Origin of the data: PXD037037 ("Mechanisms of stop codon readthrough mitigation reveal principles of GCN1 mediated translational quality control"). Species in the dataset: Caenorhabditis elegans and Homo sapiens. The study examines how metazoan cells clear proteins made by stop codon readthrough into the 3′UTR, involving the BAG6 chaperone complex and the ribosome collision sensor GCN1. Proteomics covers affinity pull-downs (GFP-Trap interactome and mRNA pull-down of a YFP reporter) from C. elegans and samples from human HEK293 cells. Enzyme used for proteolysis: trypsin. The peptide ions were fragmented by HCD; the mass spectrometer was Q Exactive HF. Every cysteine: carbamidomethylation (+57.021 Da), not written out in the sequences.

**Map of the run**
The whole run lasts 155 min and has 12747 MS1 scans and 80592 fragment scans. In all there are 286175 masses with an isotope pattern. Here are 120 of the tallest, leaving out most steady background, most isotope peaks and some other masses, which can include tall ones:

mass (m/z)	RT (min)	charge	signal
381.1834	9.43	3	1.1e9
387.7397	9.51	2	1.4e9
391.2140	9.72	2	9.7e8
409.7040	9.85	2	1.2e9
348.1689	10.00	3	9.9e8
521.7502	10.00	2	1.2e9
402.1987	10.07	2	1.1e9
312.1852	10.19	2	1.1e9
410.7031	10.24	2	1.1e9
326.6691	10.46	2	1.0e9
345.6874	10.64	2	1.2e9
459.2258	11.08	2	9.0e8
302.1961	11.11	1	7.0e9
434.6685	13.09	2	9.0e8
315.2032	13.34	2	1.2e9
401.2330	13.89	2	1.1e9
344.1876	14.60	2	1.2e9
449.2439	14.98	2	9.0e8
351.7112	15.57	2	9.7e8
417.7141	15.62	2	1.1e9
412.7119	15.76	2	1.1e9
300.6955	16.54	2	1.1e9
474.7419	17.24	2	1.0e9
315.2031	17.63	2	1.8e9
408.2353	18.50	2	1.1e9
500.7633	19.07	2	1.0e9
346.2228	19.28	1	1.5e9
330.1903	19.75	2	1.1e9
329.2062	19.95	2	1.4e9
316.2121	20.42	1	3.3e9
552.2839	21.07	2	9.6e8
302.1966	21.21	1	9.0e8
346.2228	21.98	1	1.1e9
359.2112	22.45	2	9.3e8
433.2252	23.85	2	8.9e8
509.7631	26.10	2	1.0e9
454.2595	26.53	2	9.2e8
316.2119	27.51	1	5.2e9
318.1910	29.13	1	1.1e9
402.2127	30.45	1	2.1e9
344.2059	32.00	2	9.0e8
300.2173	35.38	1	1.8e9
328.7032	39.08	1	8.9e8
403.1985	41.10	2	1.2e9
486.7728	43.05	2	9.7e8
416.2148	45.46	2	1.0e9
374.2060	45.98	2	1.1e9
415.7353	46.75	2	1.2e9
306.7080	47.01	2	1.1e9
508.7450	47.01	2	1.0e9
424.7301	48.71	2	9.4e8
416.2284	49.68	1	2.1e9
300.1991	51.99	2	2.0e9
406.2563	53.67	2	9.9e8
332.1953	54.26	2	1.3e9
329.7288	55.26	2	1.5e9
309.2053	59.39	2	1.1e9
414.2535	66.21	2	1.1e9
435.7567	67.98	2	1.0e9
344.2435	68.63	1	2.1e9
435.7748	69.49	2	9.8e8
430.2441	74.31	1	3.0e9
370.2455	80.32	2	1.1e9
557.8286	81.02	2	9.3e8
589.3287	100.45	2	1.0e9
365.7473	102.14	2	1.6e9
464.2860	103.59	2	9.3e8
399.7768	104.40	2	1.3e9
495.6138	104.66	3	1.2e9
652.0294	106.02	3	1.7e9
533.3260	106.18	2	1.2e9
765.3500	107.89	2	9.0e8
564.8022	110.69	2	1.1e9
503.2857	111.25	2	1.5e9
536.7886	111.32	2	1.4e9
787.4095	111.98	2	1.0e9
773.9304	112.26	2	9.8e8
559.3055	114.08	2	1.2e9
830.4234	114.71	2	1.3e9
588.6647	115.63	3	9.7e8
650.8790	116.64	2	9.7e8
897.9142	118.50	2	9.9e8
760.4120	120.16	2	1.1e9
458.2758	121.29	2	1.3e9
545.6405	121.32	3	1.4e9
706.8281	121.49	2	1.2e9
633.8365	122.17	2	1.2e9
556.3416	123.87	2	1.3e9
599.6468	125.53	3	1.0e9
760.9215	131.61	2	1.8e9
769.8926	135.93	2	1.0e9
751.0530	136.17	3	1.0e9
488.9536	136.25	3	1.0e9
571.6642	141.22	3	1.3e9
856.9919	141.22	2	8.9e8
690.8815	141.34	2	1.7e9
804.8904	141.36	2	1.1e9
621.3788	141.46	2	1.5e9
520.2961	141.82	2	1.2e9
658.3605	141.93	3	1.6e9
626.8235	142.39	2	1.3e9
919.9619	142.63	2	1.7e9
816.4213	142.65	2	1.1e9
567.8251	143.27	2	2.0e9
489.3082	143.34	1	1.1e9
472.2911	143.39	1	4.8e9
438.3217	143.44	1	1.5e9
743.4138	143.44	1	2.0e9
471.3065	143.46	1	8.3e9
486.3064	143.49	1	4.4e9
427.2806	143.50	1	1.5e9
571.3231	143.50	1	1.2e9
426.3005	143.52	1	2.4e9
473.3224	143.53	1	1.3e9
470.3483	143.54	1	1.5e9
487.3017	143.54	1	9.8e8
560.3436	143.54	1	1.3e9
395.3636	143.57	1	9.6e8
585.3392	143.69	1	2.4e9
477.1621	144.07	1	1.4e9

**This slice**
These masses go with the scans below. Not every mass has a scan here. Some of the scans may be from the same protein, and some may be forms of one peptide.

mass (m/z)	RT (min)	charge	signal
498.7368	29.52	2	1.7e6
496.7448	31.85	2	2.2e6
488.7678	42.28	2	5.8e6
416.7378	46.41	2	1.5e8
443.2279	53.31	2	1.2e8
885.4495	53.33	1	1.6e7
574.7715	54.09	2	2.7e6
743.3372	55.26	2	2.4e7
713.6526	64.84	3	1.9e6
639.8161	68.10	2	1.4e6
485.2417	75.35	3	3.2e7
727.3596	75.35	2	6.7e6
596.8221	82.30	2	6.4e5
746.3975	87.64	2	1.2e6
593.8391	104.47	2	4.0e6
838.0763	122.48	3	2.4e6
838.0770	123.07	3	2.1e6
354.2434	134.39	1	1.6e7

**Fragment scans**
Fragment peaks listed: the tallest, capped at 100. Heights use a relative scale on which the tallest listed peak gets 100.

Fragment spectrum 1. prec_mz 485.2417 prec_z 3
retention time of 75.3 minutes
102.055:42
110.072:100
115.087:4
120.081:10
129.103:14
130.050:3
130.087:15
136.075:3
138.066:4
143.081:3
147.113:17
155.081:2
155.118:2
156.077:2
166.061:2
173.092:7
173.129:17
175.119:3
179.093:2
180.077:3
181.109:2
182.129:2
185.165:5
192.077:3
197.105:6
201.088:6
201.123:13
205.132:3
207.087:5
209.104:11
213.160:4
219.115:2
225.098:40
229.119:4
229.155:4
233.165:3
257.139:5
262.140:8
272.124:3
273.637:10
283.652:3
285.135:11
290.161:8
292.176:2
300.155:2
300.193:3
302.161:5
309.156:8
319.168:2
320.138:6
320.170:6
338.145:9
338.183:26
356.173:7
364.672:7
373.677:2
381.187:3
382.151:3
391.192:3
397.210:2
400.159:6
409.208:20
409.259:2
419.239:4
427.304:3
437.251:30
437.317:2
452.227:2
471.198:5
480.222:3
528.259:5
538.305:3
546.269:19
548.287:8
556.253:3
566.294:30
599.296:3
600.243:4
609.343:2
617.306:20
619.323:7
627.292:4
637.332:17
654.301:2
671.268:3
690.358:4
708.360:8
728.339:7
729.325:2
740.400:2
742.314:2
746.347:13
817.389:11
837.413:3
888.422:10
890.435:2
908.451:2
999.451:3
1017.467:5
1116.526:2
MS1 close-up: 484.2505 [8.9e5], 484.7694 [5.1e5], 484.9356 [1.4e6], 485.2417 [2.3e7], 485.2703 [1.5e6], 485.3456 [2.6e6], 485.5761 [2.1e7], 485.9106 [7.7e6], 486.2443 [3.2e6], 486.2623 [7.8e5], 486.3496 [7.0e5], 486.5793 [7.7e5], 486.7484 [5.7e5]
Fragment ions:
  102.055 imm. E
  110.072 imm. H
  115.087 AA-CO internal
  120.081 imm. F
  129.103 y1-H2O
  130.087 y1-NH3
  143.081 AA internal
  147.113 y1
  173.092 EA-CO internal
  173.129 SI-CO internal
  181.109 AH-CO internal
  185.165 IV-CO internal
  197.105 a2
  201.088 EA internal
  201.123 SI internal
  207.087 b2-H2O
  209.104 AH internal
  213.160 IV internal
  225.098 b2
  229.119 VE internal
  257.139 HF-CO internal
  262.140 y2
  272.124 EAA internal
  273.637 y4²⁺
  283.652 b5²⁺
  285.135 HF internal
  300.155 y5-H2O²⁺
  300.193 SIV internal
  309.156 y5²⁺
  319.168 b6²⁺
  320.138 EAH-H2O internal
  320.170 b3-H2O
  338.145 EAH internal
  338.183 b3
  356.173 AHF internal
  364.672 y6-H2O²⁺
  373.677 y6²⁺
  400.159 HFD internal
  409.208 y3
  409.259 a4
  419.239 b4-H2O
  437.251 b4
  471.198 AHFD internal
  528.259 y4-H2O
  546.269 y4
  548.287 b5-H2O
  566.294 b5
  599.296 y5-H2O
  617.306 y5
  619.323 b6-H2O
  637.332 b6
  654.301 b12²⁺
  690.358 b7-H2O
  728.339 y6-H2O
  729.325 y6-NH3
  746.347 y6
  817.389 y7
  837.413 b8
  888.422 y8
  890.435 b9-H2O
  908.451 b9
  999.451 y9-H2O
  1017.467 y9
  1116.526 y10
Shortlist:
* HSIVEAAEAHFDK [99%]

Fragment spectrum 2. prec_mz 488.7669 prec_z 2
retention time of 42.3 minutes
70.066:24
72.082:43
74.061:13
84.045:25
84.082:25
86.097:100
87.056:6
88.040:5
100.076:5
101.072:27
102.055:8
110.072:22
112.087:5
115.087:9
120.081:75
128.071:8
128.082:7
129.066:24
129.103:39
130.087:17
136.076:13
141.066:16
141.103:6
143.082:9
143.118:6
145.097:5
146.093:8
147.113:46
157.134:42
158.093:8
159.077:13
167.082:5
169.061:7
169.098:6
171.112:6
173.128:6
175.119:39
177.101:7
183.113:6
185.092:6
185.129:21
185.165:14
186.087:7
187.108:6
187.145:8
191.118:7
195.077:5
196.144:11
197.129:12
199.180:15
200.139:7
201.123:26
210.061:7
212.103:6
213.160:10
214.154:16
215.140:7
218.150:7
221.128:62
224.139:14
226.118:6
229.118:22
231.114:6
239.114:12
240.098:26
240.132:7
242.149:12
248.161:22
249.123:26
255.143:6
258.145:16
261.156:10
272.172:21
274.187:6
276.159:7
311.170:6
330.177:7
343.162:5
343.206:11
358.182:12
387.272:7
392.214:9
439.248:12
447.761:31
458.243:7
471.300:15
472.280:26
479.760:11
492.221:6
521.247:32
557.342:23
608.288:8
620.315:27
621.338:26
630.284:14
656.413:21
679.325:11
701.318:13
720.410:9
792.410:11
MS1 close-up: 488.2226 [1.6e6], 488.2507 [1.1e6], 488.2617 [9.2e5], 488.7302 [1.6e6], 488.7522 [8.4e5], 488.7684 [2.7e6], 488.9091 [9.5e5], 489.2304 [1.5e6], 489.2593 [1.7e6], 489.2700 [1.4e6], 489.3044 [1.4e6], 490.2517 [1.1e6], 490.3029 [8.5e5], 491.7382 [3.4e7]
Fragment ions:
  72.082 imm. V
  84.045 imm. Q-NH3
  86.097 imm. L/I
  101.072 a1
  112.087 imm. R-NH3
  158.093 y1-NH3
  175.119 y1
  239.114 b2-H2O
  240.098 b2-NH3
  274.187 y2
  311.170 y5²⁺
  387.272 y3
  479.760 precursor-H2O²⁺
  557.342 y5-CH4SO
  621.338 y5
  656.413 y6-CH4SO
  720.410 y6
Shortlist:
* QQVSM[+15.9949]LVR [98%]

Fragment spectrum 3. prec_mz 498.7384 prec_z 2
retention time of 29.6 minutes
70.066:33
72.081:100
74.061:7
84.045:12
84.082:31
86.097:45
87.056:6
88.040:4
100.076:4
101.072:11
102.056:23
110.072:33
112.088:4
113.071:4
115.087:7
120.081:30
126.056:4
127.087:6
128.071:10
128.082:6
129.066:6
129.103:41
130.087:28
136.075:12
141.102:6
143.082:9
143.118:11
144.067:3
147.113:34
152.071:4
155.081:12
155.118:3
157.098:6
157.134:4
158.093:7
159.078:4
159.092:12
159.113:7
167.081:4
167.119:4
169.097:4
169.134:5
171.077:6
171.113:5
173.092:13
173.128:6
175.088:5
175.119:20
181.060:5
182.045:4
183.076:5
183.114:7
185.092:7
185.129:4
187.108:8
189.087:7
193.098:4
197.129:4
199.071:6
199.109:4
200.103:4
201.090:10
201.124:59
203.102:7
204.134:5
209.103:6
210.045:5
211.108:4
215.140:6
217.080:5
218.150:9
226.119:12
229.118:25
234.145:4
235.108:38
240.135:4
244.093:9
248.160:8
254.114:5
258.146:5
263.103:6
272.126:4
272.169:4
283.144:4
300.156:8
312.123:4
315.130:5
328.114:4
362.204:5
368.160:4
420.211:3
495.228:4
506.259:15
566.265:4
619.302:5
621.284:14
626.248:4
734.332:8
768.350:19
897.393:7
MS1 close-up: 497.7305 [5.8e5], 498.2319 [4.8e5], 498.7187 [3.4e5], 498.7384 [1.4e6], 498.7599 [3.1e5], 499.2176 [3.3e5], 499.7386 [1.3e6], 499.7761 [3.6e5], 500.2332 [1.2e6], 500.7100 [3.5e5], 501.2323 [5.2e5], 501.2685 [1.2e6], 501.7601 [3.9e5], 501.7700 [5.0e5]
Fragment ions:
  72.081 imm. V
  74.061 imm. T
  84.045 imm. E-H2O
  84.082 imm. K-NH3
  87.056 imm. N
  88.040 imm. D
  102.056 imm. E
  120.081 imm. F
  129.103 y1-H2O
  130.087 y1-NH3
  147.113 y1
  201.124 a2
  211.108 b2-H2O
  229.118 b2
  248.160 y2
  362.204 y3
  506.259 y5
  621.284 y6
  768.350 y7
  897.393 y8
Shortlist:
* VEFDGSNTK [99%]

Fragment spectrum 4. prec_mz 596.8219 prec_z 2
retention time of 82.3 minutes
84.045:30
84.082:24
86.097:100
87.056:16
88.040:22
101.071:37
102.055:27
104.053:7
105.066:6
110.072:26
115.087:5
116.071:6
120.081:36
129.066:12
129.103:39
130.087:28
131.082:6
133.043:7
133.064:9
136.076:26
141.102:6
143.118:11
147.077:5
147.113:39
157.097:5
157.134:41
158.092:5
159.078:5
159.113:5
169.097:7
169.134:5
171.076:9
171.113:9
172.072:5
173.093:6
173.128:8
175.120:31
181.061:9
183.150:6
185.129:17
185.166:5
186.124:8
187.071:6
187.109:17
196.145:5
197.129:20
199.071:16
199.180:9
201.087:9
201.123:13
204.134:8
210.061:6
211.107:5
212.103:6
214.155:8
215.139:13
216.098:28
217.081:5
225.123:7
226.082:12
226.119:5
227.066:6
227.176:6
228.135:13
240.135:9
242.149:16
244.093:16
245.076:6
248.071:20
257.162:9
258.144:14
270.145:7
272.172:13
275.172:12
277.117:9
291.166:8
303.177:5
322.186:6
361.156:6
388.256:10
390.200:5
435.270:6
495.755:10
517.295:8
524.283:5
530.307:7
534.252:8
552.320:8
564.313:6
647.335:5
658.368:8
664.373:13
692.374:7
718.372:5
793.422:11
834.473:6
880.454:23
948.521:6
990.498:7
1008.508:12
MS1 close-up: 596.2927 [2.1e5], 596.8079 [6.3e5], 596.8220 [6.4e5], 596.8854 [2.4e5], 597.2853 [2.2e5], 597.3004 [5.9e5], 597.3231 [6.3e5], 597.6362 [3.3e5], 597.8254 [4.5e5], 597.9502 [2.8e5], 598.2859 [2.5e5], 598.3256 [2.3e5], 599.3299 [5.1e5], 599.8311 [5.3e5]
Fragment ions:
  84.045 imm. E-H2O
  86.097 imm. L/I
  101.071 imm. Q
  102.055 imm. E
  120.081 imm. F
  157.134 a2
  158.092 y1-NH3
  175.120 y1
  185.129 b2
  322.186 y2
  390.200 ELF internal
  435.270 y3
  495.755 y8-H2O²⁺
  564.313 y4
  692.374 y5
  793.422 y6
  880.454 y7
  990.498 y8-H2O
  1008.508 y8
Shortlist:
* ALQSTQELFR [99%]

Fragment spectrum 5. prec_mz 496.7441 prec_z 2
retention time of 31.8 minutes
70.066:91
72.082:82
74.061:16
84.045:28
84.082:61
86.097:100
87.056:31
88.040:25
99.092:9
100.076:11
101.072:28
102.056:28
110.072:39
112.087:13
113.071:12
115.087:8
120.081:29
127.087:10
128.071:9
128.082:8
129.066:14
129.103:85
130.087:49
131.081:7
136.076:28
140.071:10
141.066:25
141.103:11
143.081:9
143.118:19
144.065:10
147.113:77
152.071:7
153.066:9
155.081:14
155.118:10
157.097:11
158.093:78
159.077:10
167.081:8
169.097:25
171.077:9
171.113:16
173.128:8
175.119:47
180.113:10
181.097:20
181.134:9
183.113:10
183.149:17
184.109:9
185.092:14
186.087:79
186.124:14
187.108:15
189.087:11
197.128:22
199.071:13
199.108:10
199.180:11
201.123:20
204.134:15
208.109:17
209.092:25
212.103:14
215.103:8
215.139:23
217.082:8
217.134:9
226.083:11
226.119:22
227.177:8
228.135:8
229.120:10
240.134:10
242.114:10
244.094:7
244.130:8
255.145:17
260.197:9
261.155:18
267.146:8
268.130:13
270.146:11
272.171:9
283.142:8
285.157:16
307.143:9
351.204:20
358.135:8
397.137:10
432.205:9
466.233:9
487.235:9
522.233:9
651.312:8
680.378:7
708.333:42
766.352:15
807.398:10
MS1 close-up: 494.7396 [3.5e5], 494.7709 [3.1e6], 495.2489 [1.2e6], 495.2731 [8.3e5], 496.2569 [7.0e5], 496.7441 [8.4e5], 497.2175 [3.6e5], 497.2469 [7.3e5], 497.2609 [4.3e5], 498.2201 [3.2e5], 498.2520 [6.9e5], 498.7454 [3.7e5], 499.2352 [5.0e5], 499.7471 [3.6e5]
Fragment ions:
  72.082 imm. V
  84.045 imm. Q-NH3
  84.082 imm. K-NH3
  87.056 a1
  88.040 imm. D
  101.072 imm. Q
  120.081 imm. F
  129.103 y1-H2O
  130.087 y1-NH3
  147.113 y1
  158.093 a2
  186.087 b2
  186.124 y2-H2O
  187.108 y2-NH3
  204.134 y2
  228.135 AVG internal
  267.146 b3-H2O
  268.130 b3-NH3
  285.157 b3
  351.204 y3
  358.135 GGQD internal
  466.233 y4
  651.312 y6
  708.333 y7
  807.398 y8
Shortlist:
* NAVGGQDFGK [99%]

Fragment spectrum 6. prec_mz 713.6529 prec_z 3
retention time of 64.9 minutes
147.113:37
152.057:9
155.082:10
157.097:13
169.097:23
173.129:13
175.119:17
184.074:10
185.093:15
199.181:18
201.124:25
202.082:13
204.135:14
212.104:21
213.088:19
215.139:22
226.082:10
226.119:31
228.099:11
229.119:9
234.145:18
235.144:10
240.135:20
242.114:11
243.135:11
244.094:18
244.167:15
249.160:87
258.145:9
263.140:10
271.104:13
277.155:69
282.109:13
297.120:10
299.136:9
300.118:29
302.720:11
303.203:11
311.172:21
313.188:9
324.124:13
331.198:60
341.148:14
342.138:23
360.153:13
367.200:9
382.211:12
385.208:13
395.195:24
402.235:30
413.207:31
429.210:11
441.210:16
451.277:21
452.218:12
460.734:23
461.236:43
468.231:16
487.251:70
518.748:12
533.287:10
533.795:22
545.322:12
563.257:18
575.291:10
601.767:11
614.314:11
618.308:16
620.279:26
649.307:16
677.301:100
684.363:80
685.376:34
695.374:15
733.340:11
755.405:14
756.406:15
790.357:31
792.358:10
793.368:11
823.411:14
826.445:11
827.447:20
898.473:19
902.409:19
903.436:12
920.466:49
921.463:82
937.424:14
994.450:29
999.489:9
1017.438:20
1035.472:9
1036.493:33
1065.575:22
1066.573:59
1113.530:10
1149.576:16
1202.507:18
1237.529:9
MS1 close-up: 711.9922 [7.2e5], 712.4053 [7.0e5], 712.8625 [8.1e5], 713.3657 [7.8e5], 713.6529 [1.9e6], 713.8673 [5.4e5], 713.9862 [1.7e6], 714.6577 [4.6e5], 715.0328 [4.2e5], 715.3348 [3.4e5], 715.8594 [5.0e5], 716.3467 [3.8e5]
Fragment ions:
  147.113 y1
  157.097 y3-H2O²⁺
  212.104 GGP internal
  234.145 y2
  313.188 y3-H2O
  331.198 y3
  341.148 PQD internal
  342.138 b3-NH3
  385.208 y4-NH3
  402.235 y4
  563.257 b5
  601.767 b12²⁺
  618.308 y6
  620.279 b6
  649.307 a7
  677.301 b7
  733.340 y7
  790.357 y8
  902.409 b9
  937.424 y9
  994.450 y10
  1017.438 b10
  1202.507 b12
  1237.529 y12
Shortlist:
* RDSGFGGPQDQGFGDTDAPSK [99%]

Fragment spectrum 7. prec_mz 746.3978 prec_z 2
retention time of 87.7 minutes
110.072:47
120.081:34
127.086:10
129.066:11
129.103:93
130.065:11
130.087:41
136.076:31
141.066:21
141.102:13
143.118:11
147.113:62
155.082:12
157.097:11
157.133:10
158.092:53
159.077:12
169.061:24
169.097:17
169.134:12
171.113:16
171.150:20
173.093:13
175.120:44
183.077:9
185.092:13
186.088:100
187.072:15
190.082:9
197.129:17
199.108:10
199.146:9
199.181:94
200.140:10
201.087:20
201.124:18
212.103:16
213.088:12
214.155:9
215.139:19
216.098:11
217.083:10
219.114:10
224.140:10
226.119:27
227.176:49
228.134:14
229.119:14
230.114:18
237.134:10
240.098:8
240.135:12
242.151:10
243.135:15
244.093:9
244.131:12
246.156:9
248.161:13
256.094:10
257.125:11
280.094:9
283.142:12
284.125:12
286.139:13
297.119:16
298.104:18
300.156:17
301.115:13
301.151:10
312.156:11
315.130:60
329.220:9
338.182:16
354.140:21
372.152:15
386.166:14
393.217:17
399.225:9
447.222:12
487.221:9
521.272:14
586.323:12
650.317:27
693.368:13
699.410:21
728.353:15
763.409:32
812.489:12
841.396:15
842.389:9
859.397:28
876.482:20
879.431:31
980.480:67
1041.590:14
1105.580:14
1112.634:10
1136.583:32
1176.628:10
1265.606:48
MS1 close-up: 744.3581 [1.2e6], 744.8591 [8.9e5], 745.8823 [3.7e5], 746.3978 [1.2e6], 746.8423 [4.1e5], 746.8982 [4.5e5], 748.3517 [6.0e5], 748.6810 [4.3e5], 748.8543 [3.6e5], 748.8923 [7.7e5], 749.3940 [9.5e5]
Fragment ions:
  136.076 imm. Y
  158.092 y1-NH3
  175.120 y1
  199.181 a2
  227.176 b2
  286.139 EGV internal
  297.119 GEQ-H2O internal
  300.156 IEG internal
  315.130 GEQ internal
  338.182 y2
  354.140 EQN-H2O internal
  372.152 EQN internal
  399.225 IEGV internal
  693.368 y5
  879.431 y7
  980.480 y8
  1265.606 y11
Shortlist:
* LIEGVTGEQNIYR [99%]

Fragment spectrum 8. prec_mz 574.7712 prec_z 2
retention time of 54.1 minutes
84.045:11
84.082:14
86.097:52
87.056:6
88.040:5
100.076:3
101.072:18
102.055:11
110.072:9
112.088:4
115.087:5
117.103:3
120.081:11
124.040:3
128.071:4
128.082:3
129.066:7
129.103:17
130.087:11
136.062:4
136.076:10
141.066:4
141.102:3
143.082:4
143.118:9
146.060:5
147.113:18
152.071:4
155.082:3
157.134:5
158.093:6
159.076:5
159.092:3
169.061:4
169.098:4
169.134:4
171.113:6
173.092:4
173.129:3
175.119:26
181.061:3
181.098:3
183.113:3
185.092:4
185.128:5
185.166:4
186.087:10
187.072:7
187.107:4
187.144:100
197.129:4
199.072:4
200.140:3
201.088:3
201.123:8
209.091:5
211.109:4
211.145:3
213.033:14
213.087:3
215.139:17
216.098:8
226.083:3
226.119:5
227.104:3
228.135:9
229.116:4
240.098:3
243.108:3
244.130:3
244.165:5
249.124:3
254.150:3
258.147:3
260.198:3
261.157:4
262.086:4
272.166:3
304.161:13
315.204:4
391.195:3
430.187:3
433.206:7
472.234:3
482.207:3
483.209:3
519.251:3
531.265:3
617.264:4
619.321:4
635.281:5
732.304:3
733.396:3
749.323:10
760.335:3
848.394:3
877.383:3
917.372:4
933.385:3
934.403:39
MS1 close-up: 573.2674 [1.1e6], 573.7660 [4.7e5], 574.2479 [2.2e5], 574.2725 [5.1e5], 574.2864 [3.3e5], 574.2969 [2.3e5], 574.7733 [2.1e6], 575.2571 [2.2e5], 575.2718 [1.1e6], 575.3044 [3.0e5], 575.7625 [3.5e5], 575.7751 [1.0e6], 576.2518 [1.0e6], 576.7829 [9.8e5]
Fragment ions:
  84.045 imm. E-H2O
  86.097 imm. L/I
  87.056 imm. N
  101.072 imm. Q
  102.055 imm. E
  112.088 imm. R-NH3
  143.118 LG-CO internal
  158.093 y1-NH3
  159.092 imm. W
  171.113 LG internal
  175.119 y1
  186.087 GQ internal
  187.144 a2
  197.129 b2-H2O
  215.139 b2
  243.108 QN internal
  244.165 a3
  254.150 b3-H2O
  304.161 y2
  430.187 y6-H2O²⁺
  433.206 y3
  617.264 y4-H2O
  635.281 y4
  732.304 y5-NH3
  749.323 y5
  877.383 y6
  917.372 y7-NH3
  934.403 y7
Shortlist:
* TLGQNW[+15.9949]EER [90%]

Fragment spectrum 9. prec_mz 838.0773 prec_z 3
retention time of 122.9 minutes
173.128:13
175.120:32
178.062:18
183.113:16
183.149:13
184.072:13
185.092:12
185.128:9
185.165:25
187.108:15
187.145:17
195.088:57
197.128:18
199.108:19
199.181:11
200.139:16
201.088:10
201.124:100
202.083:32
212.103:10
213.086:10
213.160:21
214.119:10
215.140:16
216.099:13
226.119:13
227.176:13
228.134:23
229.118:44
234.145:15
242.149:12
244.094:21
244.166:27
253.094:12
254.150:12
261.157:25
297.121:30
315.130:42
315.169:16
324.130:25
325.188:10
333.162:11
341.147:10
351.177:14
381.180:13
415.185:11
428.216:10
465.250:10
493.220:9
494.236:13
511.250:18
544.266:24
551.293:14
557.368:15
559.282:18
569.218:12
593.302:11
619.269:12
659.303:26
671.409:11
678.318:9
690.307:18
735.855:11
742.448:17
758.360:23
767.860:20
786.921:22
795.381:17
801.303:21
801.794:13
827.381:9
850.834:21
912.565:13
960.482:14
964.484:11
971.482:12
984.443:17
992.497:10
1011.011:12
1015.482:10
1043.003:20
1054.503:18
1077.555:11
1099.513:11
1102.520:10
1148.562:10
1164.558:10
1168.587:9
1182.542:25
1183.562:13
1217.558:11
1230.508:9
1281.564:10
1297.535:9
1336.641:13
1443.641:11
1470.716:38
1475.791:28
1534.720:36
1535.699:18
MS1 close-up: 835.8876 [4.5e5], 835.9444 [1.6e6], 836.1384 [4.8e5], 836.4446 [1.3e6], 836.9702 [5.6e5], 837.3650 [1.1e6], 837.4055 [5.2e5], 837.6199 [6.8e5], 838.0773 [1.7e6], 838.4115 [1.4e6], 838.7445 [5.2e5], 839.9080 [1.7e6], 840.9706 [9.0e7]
Fragment ions:
  175.120 y1
  201.088 b2
  297.121 b3-H2O
  315.130 b3
  428.216 b4
  511.250 b5-H2O
  544.266 y4
  659.303 y5
  758.360 y6
  767.860 y13²⁺
  827.381 y14-H2O²⁺
  960.482 b9-H2O
  971.482 y8
  992.497 y17²⁺
  1011.011 y18-CH4SO²⁺
  1043.003 y18²⁺
  1281.564 y10
  1470.716 y13-CH4SO
  1534.720 y13
Shortlist:
* [+42.0106]-ASNLTVNVHPGVYM[+15.9949]NVVDTHMR [98%]
Probable second peptide in the scan: GHENMQSSTDFHDDVHLVDPTFFANEDNK (4+), giving b2 195.088, y2 261.157, b3 324.130, b5 569.218, y5 619.269, y6 690.307, y8 984.443, y10 1182.542

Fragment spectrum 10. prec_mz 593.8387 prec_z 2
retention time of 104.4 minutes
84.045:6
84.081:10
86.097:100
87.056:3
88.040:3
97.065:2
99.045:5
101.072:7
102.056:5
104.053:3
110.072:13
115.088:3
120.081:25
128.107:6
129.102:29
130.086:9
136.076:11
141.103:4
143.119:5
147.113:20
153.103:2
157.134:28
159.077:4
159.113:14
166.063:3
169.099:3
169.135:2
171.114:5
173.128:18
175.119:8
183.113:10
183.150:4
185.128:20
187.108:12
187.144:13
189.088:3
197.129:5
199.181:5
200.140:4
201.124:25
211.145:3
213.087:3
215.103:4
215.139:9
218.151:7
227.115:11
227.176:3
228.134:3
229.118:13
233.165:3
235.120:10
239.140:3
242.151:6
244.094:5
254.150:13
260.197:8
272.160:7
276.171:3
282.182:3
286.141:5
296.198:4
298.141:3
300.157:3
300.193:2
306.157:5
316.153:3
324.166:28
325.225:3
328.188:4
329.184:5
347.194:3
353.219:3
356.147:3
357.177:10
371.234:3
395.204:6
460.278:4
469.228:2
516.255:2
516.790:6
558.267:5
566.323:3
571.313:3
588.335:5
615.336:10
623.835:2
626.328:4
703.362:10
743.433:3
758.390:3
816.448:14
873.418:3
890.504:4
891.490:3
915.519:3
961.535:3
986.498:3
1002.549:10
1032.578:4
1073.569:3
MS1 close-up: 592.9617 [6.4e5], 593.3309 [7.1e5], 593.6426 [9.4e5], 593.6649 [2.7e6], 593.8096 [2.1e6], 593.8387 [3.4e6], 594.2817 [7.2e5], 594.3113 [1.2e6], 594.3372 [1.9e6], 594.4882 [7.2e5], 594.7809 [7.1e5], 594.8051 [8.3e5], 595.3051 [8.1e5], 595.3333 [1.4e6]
Fragment ions:
  84.045 imm. E-H2O
  84.081 imm. K-NH3
  86.097 imm. L/I
  88.040 imm. D
  101.072 imm. Q
  102.056 imm. E
  129.102 y1-H2O
  130.086 y1-NH3
  147.113 y1
  157.134 a2
  185.128 b2
  200.140 y2-H2O
  201.124 y2-NH3
  218.151 y2
  254.150 b3-H2O
  272.160 b3
  282.182 SVI-H2O internal
  300.193 SVI internal
  328.188 VID internal
  329.184 y3-H2O
  347.194 y3
  353.219 b4-H2O
  357.177 IDQ internal
  371.234 b4
  460.278 y4
  571.313 y5-NH3
  588.335 y5
  703.362 y6
  816.448 y7
  915.519 y8
  1002.549 y9
Shortlist:
* LASVIDQLEAK [99%]

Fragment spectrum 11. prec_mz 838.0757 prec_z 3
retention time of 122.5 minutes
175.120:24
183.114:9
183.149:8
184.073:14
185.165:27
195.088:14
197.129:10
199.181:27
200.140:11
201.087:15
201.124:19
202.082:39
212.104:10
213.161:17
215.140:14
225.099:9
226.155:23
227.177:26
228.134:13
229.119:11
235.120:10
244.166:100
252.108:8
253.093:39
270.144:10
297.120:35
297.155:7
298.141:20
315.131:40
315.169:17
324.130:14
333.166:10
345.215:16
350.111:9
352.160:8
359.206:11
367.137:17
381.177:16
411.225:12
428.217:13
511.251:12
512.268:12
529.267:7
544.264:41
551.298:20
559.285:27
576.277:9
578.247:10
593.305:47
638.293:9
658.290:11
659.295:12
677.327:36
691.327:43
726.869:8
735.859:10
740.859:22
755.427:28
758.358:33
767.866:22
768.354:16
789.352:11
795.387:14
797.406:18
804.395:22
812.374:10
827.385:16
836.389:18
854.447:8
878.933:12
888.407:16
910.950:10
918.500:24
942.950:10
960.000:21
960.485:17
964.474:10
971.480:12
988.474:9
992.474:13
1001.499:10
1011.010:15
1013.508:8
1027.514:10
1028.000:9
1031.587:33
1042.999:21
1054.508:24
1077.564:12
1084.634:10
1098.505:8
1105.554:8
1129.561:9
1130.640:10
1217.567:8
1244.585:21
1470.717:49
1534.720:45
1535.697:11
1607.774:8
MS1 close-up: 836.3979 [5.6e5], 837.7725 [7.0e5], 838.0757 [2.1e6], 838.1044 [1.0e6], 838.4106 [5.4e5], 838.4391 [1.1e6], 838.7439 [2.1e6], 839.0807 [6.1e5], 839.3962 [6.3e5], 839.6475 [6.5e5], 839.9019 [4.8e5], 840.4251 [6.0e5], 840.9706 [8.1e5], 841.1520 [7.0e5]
Same precursor as scan 9 and at about the same time. Shared peaks include scan 9's y4, y5, y6, y8, y13, y13²⁺, y17²⁺ and y18²⁺.
Fragment ions:
  175.120 y1
  201.087 b2
  297.120 b3-H2O
  297.155 SNL-H2O internal
  315.131 b3
  315.169 SNL internal
  428.217 b4
  511.251 b5-H2O
  529.267 b5
  544.264 y4
  659.295 y5
  735.859 y13-CH4SO²⁺
  758.358 y6
  767.866 y13²⁺
  804.395 y14-CH4SO²⁺
  827.385 y14-H2O²⁺
  836.389 y14²⁺
  910.950 y16-CH4SO²⁺
  942.950 y16²⁺
  960.485 b9-H2O
  971.480 y8
  992.474 y17²⁺
  1011.010 y18-CH4SO²⁺
  1042.999 y18²⁺
  1054.508 y9-CH4SO
  1470.717 y13-CH4SO
  1534.720 y13
  1607.774 y14-CH4SO
Shortlist:
* [+42.0106]-ASNLTVNVHPGVYM[+15.9949]NVVDTHMR [99%]
Probable second peptide in the scan: LLNHDPNPIDDHVIYPAELTPK (3+), giving b2 227.177, y2 244.166, y3 345.215, b5 593.305, y7 755.427, y8 918.500, y9 1031.587, b10 1129.561

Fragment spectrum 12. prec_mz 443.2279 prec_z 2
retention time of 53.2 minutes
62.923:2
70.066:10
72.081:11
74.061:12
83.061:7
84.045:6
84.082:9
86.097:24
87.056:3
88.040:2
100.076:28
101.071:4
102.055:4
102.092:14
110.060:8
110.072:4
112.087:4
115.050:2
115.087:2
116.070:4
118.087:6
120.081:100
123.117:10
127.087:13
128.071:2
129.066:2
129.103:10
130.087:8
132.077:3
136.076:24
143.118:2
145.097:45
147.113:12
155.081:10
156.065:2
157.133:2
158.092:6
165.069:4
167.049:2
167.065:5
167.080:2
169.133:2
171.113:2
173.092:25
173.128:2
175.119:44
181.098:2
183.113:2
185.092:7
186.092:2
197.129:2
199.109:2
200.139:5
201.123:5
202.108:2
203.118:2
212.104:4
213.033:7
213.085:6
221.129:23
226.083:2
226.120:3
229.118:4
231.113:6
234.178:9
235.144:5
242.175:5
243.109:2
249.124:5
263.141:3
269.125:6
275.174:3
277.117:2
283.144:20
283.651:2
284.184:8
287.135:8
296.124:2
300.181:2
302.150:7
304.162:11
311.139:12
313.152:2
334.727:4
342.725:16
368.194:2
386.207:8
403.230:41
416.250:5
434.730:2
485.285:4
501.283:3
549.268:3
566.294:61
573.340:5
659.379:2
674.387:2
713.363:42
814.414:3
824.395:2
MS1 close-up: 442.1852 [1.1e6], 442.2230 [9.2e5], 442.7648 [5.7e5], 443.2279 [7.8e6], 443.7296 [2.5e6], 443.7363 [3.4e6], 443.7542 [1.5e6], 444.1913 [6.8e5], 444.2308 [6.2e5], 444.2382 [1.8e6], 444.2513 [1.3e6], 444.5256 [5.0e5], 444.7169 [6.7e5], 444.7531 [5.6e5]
Fragment ions:
  72.081 imm. V
  74.061 imm. T
  84.045 imm. E-H2O
  102.055 imm. E
  112.087 imm. R-NH3
  120.081 imm. F
  136.076 imm. Y
  145.097 a2
  155.081 b2-H2O
  158.092 y1-NH3
  173.092 b2
  175.119 y1
  201.123 VE-CO internal
  221.129 TF-CO internal
  229.118 VE internal
  231.113 TF-H2O internal
  235.144 YV-CO internal
  249.124 TF internal
  263.141 YV internal
  283.144 FY-CO internal
  283.651 y4²⁺
  287.135 y2-NH3
  302.150 b3-H2O
  304.162 y2
  311.139 FY internal
  386.207 y3-NH3
  403.230 y3
  549.268 y4-NH3
  566.294 y4
  713.363 y5
  814.414 y6
Shortlist:
* ATFYVER [99%]

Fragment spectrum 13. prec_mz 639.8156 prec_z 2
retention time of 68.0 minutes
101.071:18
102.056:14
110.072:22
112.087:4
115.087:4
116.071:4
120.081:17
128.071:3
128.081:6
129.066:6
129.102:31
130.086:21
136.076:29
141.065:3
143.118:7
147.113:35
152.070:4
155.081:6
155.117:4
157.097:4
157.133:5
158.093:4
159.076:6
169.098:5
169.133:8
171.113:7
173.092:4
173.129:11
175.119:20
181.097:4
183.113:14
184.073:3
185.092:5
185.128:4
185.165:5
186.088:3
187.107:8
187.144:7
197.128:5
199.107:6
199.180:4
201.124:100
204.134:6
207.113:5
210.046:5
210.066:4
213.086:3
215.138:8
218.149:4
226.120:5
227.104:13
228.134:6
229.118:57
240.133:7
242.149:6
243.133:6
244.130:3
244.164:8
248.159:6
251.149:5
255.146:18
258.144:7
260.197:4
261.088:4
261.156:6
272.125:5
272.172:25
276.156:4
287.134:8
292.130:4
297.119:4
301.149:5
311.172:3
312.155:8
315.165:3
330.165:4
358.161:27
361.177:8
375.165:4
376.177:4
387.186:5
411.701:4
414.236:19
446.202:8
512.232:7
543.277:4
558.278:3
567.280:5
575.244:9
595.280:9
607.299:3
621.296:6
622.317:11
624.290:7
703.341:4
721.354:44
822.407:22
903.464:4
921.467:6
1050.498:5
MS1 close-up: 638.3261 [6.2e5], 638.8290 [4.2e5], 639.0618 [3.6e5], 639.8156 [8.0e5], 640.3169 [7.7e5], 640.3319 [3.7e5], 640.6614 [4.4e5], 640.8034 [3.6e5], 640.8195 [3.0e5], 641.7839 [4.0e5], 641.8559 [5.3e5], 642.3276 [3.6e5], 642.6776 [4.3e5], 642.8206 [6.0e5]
Fragment ions:
  101.071 imm. Q
  102.056 imm. E
  129.102 y1-H2O
  130.086 y1-NH3
  136.076 imm. Y
  147.113 y1
  155.081 PG internal
  171.113 TP-CO internal
  181.097 TP-H2O internal
  199.107 TP internal
  201.124 a2
  215.138 LE-CO internal
  229.118 b2
  243.133 LE internal
  258.144 y2-H2O
  276.156 y2
  292.130 YQ internal
  330.165 a3
  358.161 b3
  361.177 y6²⁺
  387.186 y3-NH3
  411.701 y7²⁺
  446.202 PGYQ internal
  558.278 b5
  567.280 y4
  575.244 PGYQE internal
  624.290 y5
  703.341 y6-H2O
  721.354 y6
  822.407 y7
  903.464 y8-H2O
  921.467 y8
  1050.498 y9
Shortlist:
* DLEVTPGYQEK [99%]

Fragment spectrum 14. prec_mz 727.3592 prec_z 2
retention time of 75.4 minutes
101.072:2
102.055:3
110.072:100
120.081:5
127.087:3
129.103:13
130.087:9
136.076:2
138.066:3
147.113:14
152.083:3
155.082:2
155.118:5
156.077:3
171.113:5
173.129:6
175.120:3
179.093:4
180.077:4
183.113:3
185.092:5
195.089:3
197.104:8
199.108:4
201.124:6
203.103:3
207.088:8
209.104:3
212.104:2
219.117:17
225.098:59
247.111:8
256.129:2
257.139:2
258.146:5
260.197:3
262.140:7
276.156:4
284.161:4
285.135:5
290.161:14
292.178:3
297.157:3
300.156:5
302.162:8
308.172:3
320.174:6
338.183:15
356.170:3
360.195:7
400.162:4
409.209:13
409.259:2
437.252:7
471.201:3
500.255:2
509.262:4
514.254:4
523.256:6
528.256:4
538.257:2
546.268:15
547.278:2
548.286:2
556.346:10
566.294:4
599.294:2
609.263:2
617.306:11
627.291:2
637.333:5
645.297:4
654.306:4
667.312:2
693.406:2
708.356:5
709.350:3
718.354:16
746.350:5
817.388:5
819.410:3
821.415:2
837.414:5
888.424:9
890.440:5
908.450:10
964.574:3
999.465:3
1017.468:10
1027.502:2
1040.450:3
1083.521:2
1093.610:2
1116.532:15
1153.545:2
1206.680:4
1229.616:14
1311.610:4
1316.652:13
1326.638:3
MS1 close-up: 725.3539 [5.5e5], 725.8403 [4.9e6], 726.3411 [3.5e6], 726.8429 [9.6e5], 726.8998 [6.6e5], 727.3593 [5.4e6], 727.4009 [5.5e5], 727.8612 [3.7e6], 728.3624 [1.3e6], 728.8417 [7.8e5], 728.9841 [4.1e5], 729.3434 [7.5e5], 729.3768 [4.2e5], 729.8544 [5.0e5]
The same neutral mass as scan 1, at another charge and at about the same time. The peaks in common include that scan's y3, y4, y5, y6, y7, y8, y9 and y10.
Fragment ions:
  102.055 imm. E
  110.072 imm. H
  120.081 imm. F
  129.103 y1-H2O
  130.087 y1-NH3
  147.113 y1
  173.129 SI-CO internal
  183.113 SI-H2O internal
  197.104 a2
  201.124 SI internal
  207.088 b2-H2O
  209.104 AH internal
  225.098 b2
  257.139 HF-CO internal
  262.140 y2
  285.135 HF internal
  300.156 VEA internal
  320.174 b3-H2O
  338.183 b3
  356.170 AHF internal
  400.162 HFD internal
  409.209 y3
  409.259 a4
  437.252 b4
  471.201 AHFD internal
  514.254 b10-H2O²⁺
  523.256 b10²⁺
  528.256 y4-H2O
  546.268 y4
  548.286 b5-H2O
  566.294 b5
  599.294 y5-H2O
  617.306 y5
  637.333 b6
  645.297 b12-H2O²⁺
  654.306 b12²⁺
  718.354 precursor-H2O²⁺
  746.350 y6
  817.388 y7
  819.410 b8-H2O
  837.414 b8
  888.424 y8
  890.440 b9-H2O
  908.450 b9
  999.465 y9-H2O
  1017.468 y9
  1027.502 b10-H2O
  1116.532 y10
  1229.616 y11
  1316.652 y12
Shortlist:
* HSIVEAAEAHFDK [99%]

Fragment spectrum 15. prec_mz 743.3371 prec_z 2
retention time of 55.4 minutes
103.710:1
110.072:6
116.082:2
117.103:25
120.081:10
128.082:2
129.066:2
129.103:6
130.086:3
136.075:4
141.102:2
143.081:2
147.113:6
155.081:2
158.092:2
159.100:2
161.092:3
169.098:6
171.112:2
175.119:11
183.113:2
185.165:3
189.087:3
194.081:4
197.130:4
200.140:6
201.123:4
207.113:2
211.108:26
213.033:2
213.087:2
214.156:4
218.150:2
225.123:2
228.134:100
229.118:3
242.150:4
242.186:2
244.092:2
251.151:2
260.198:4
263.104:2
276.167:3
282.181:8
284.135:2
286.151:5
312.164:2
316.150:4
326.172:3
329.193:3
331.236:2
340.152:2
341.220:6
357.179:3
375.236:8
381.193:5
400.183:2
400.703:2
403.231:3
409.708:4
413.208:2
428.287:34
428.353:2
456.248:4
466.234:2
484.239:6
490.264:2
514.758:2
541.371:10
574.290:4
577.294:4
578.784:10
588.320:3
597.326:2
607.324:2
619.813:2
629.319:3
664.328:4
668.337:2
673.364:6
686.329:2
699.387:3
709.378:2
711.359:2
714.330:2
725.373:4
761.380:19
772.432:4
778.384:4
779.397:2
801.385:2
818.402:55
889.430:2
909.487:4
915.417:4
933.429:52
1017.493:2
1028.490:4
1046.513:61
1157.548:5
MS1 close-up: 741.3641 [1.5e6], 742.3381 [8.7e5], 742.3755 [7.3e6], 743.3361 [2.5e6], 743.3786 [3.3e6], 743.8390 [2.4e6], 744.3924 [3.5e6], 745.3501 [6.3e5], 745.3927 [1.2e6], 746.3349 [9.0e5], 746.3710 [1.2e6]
Fragment ions:
  120.081 imm. F
  129.103 y1-H2O
  130.086 y1-NH3
  147.113 y1
  161.092 a2
  189.087 b2
  200.140 y2-H2O
  201.123 y2-NH3
  218.150 y2
  403.231 y5
  607.324 y7
  778.384 y9
Shortlist:
* TSFDQQ[+0.9840]GNGFGGAAK [25%]
* TSFDQ[+0.9840]QGNGFGGAAK [15%]
* something unlisted [60%]

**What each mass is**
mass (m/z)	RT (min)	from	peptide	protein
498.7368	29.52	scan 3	VEFDGSNTK	mrps-35
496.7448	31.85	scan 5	NAVGGQDFGK	mrps-35
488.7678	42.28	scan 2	QQVSM[+15.9949]LVR	phb-2
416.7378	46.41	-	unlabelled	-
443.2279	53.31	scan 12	ATFYVER	phb-2
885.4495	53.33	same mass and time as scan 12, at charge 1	ATFYVER	phb-2
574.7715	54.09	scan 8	TLGQNW[+15.9949]EER	phb-2
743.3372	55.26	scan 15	TSFDQQ[+0.9840]GNGFGGAAK (only a guess)	glh-4, if the peptide is right
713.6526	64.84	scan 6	RDSGFGGPQDQGFGDTDAPSK	glh-4
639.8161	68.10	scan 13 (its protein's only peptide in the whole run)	DLEVTPGYQEK	NADH dehydrogenase [ubiquinone] 1 alpha subcomplex subunit 12 (E8MDW0) (rests on one peptide)
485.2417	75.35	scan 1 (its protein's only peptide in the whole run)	HSIVEAAEAHFDK	Cardiac phospholamban (A5Z2S9) (rests on one peptide)
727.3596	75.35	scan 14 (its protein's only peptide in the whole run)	HSIVEAAEAHFDK	Cardiac phospholamban (A5Z2S9) (rests on one peptide)
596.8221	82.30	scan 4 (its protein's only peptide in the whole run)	ALQSTQELFR	mgat2 (rests on one peptide)
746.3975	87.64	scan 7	LIEGVTGEQNIYR	vwa-8
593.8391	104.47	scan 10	LASVIDQLEAK	vwa-8
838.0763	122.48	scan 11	[+42.0106]-ASNLTVNVHPGVYM[+15.9949]NVVDTHMR	eif-3.F
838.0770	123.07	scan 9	[+42.0106]-ASNLTVNVHPGVYM[+15.9949]NVVDTHMR	eif-3.F
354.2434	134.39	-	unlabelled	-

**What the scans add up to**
- Scans 2, 8 and 12: 3 peptides of Mitochondrial prohibitin complex protein 2 (phb-2, P50093). These scans cover residues 122-130, 157-164 and 209-215 of its 294 residues.
- Scans 3 and 5: 2 peptides of Small ribosomal subunit protein mS35 mitochondrial conserved domain-containing protein (mrps-35, Q9NEI6). These scans cover residues 21-30 and 293-301 of its 365 residues.
- Scans 7 and 10: 2 peptides of VWFA domain-containing protein (vwa-8, Q19346). These scans cover residues 1553-1563 and 1583-1595 of its 1804 residues.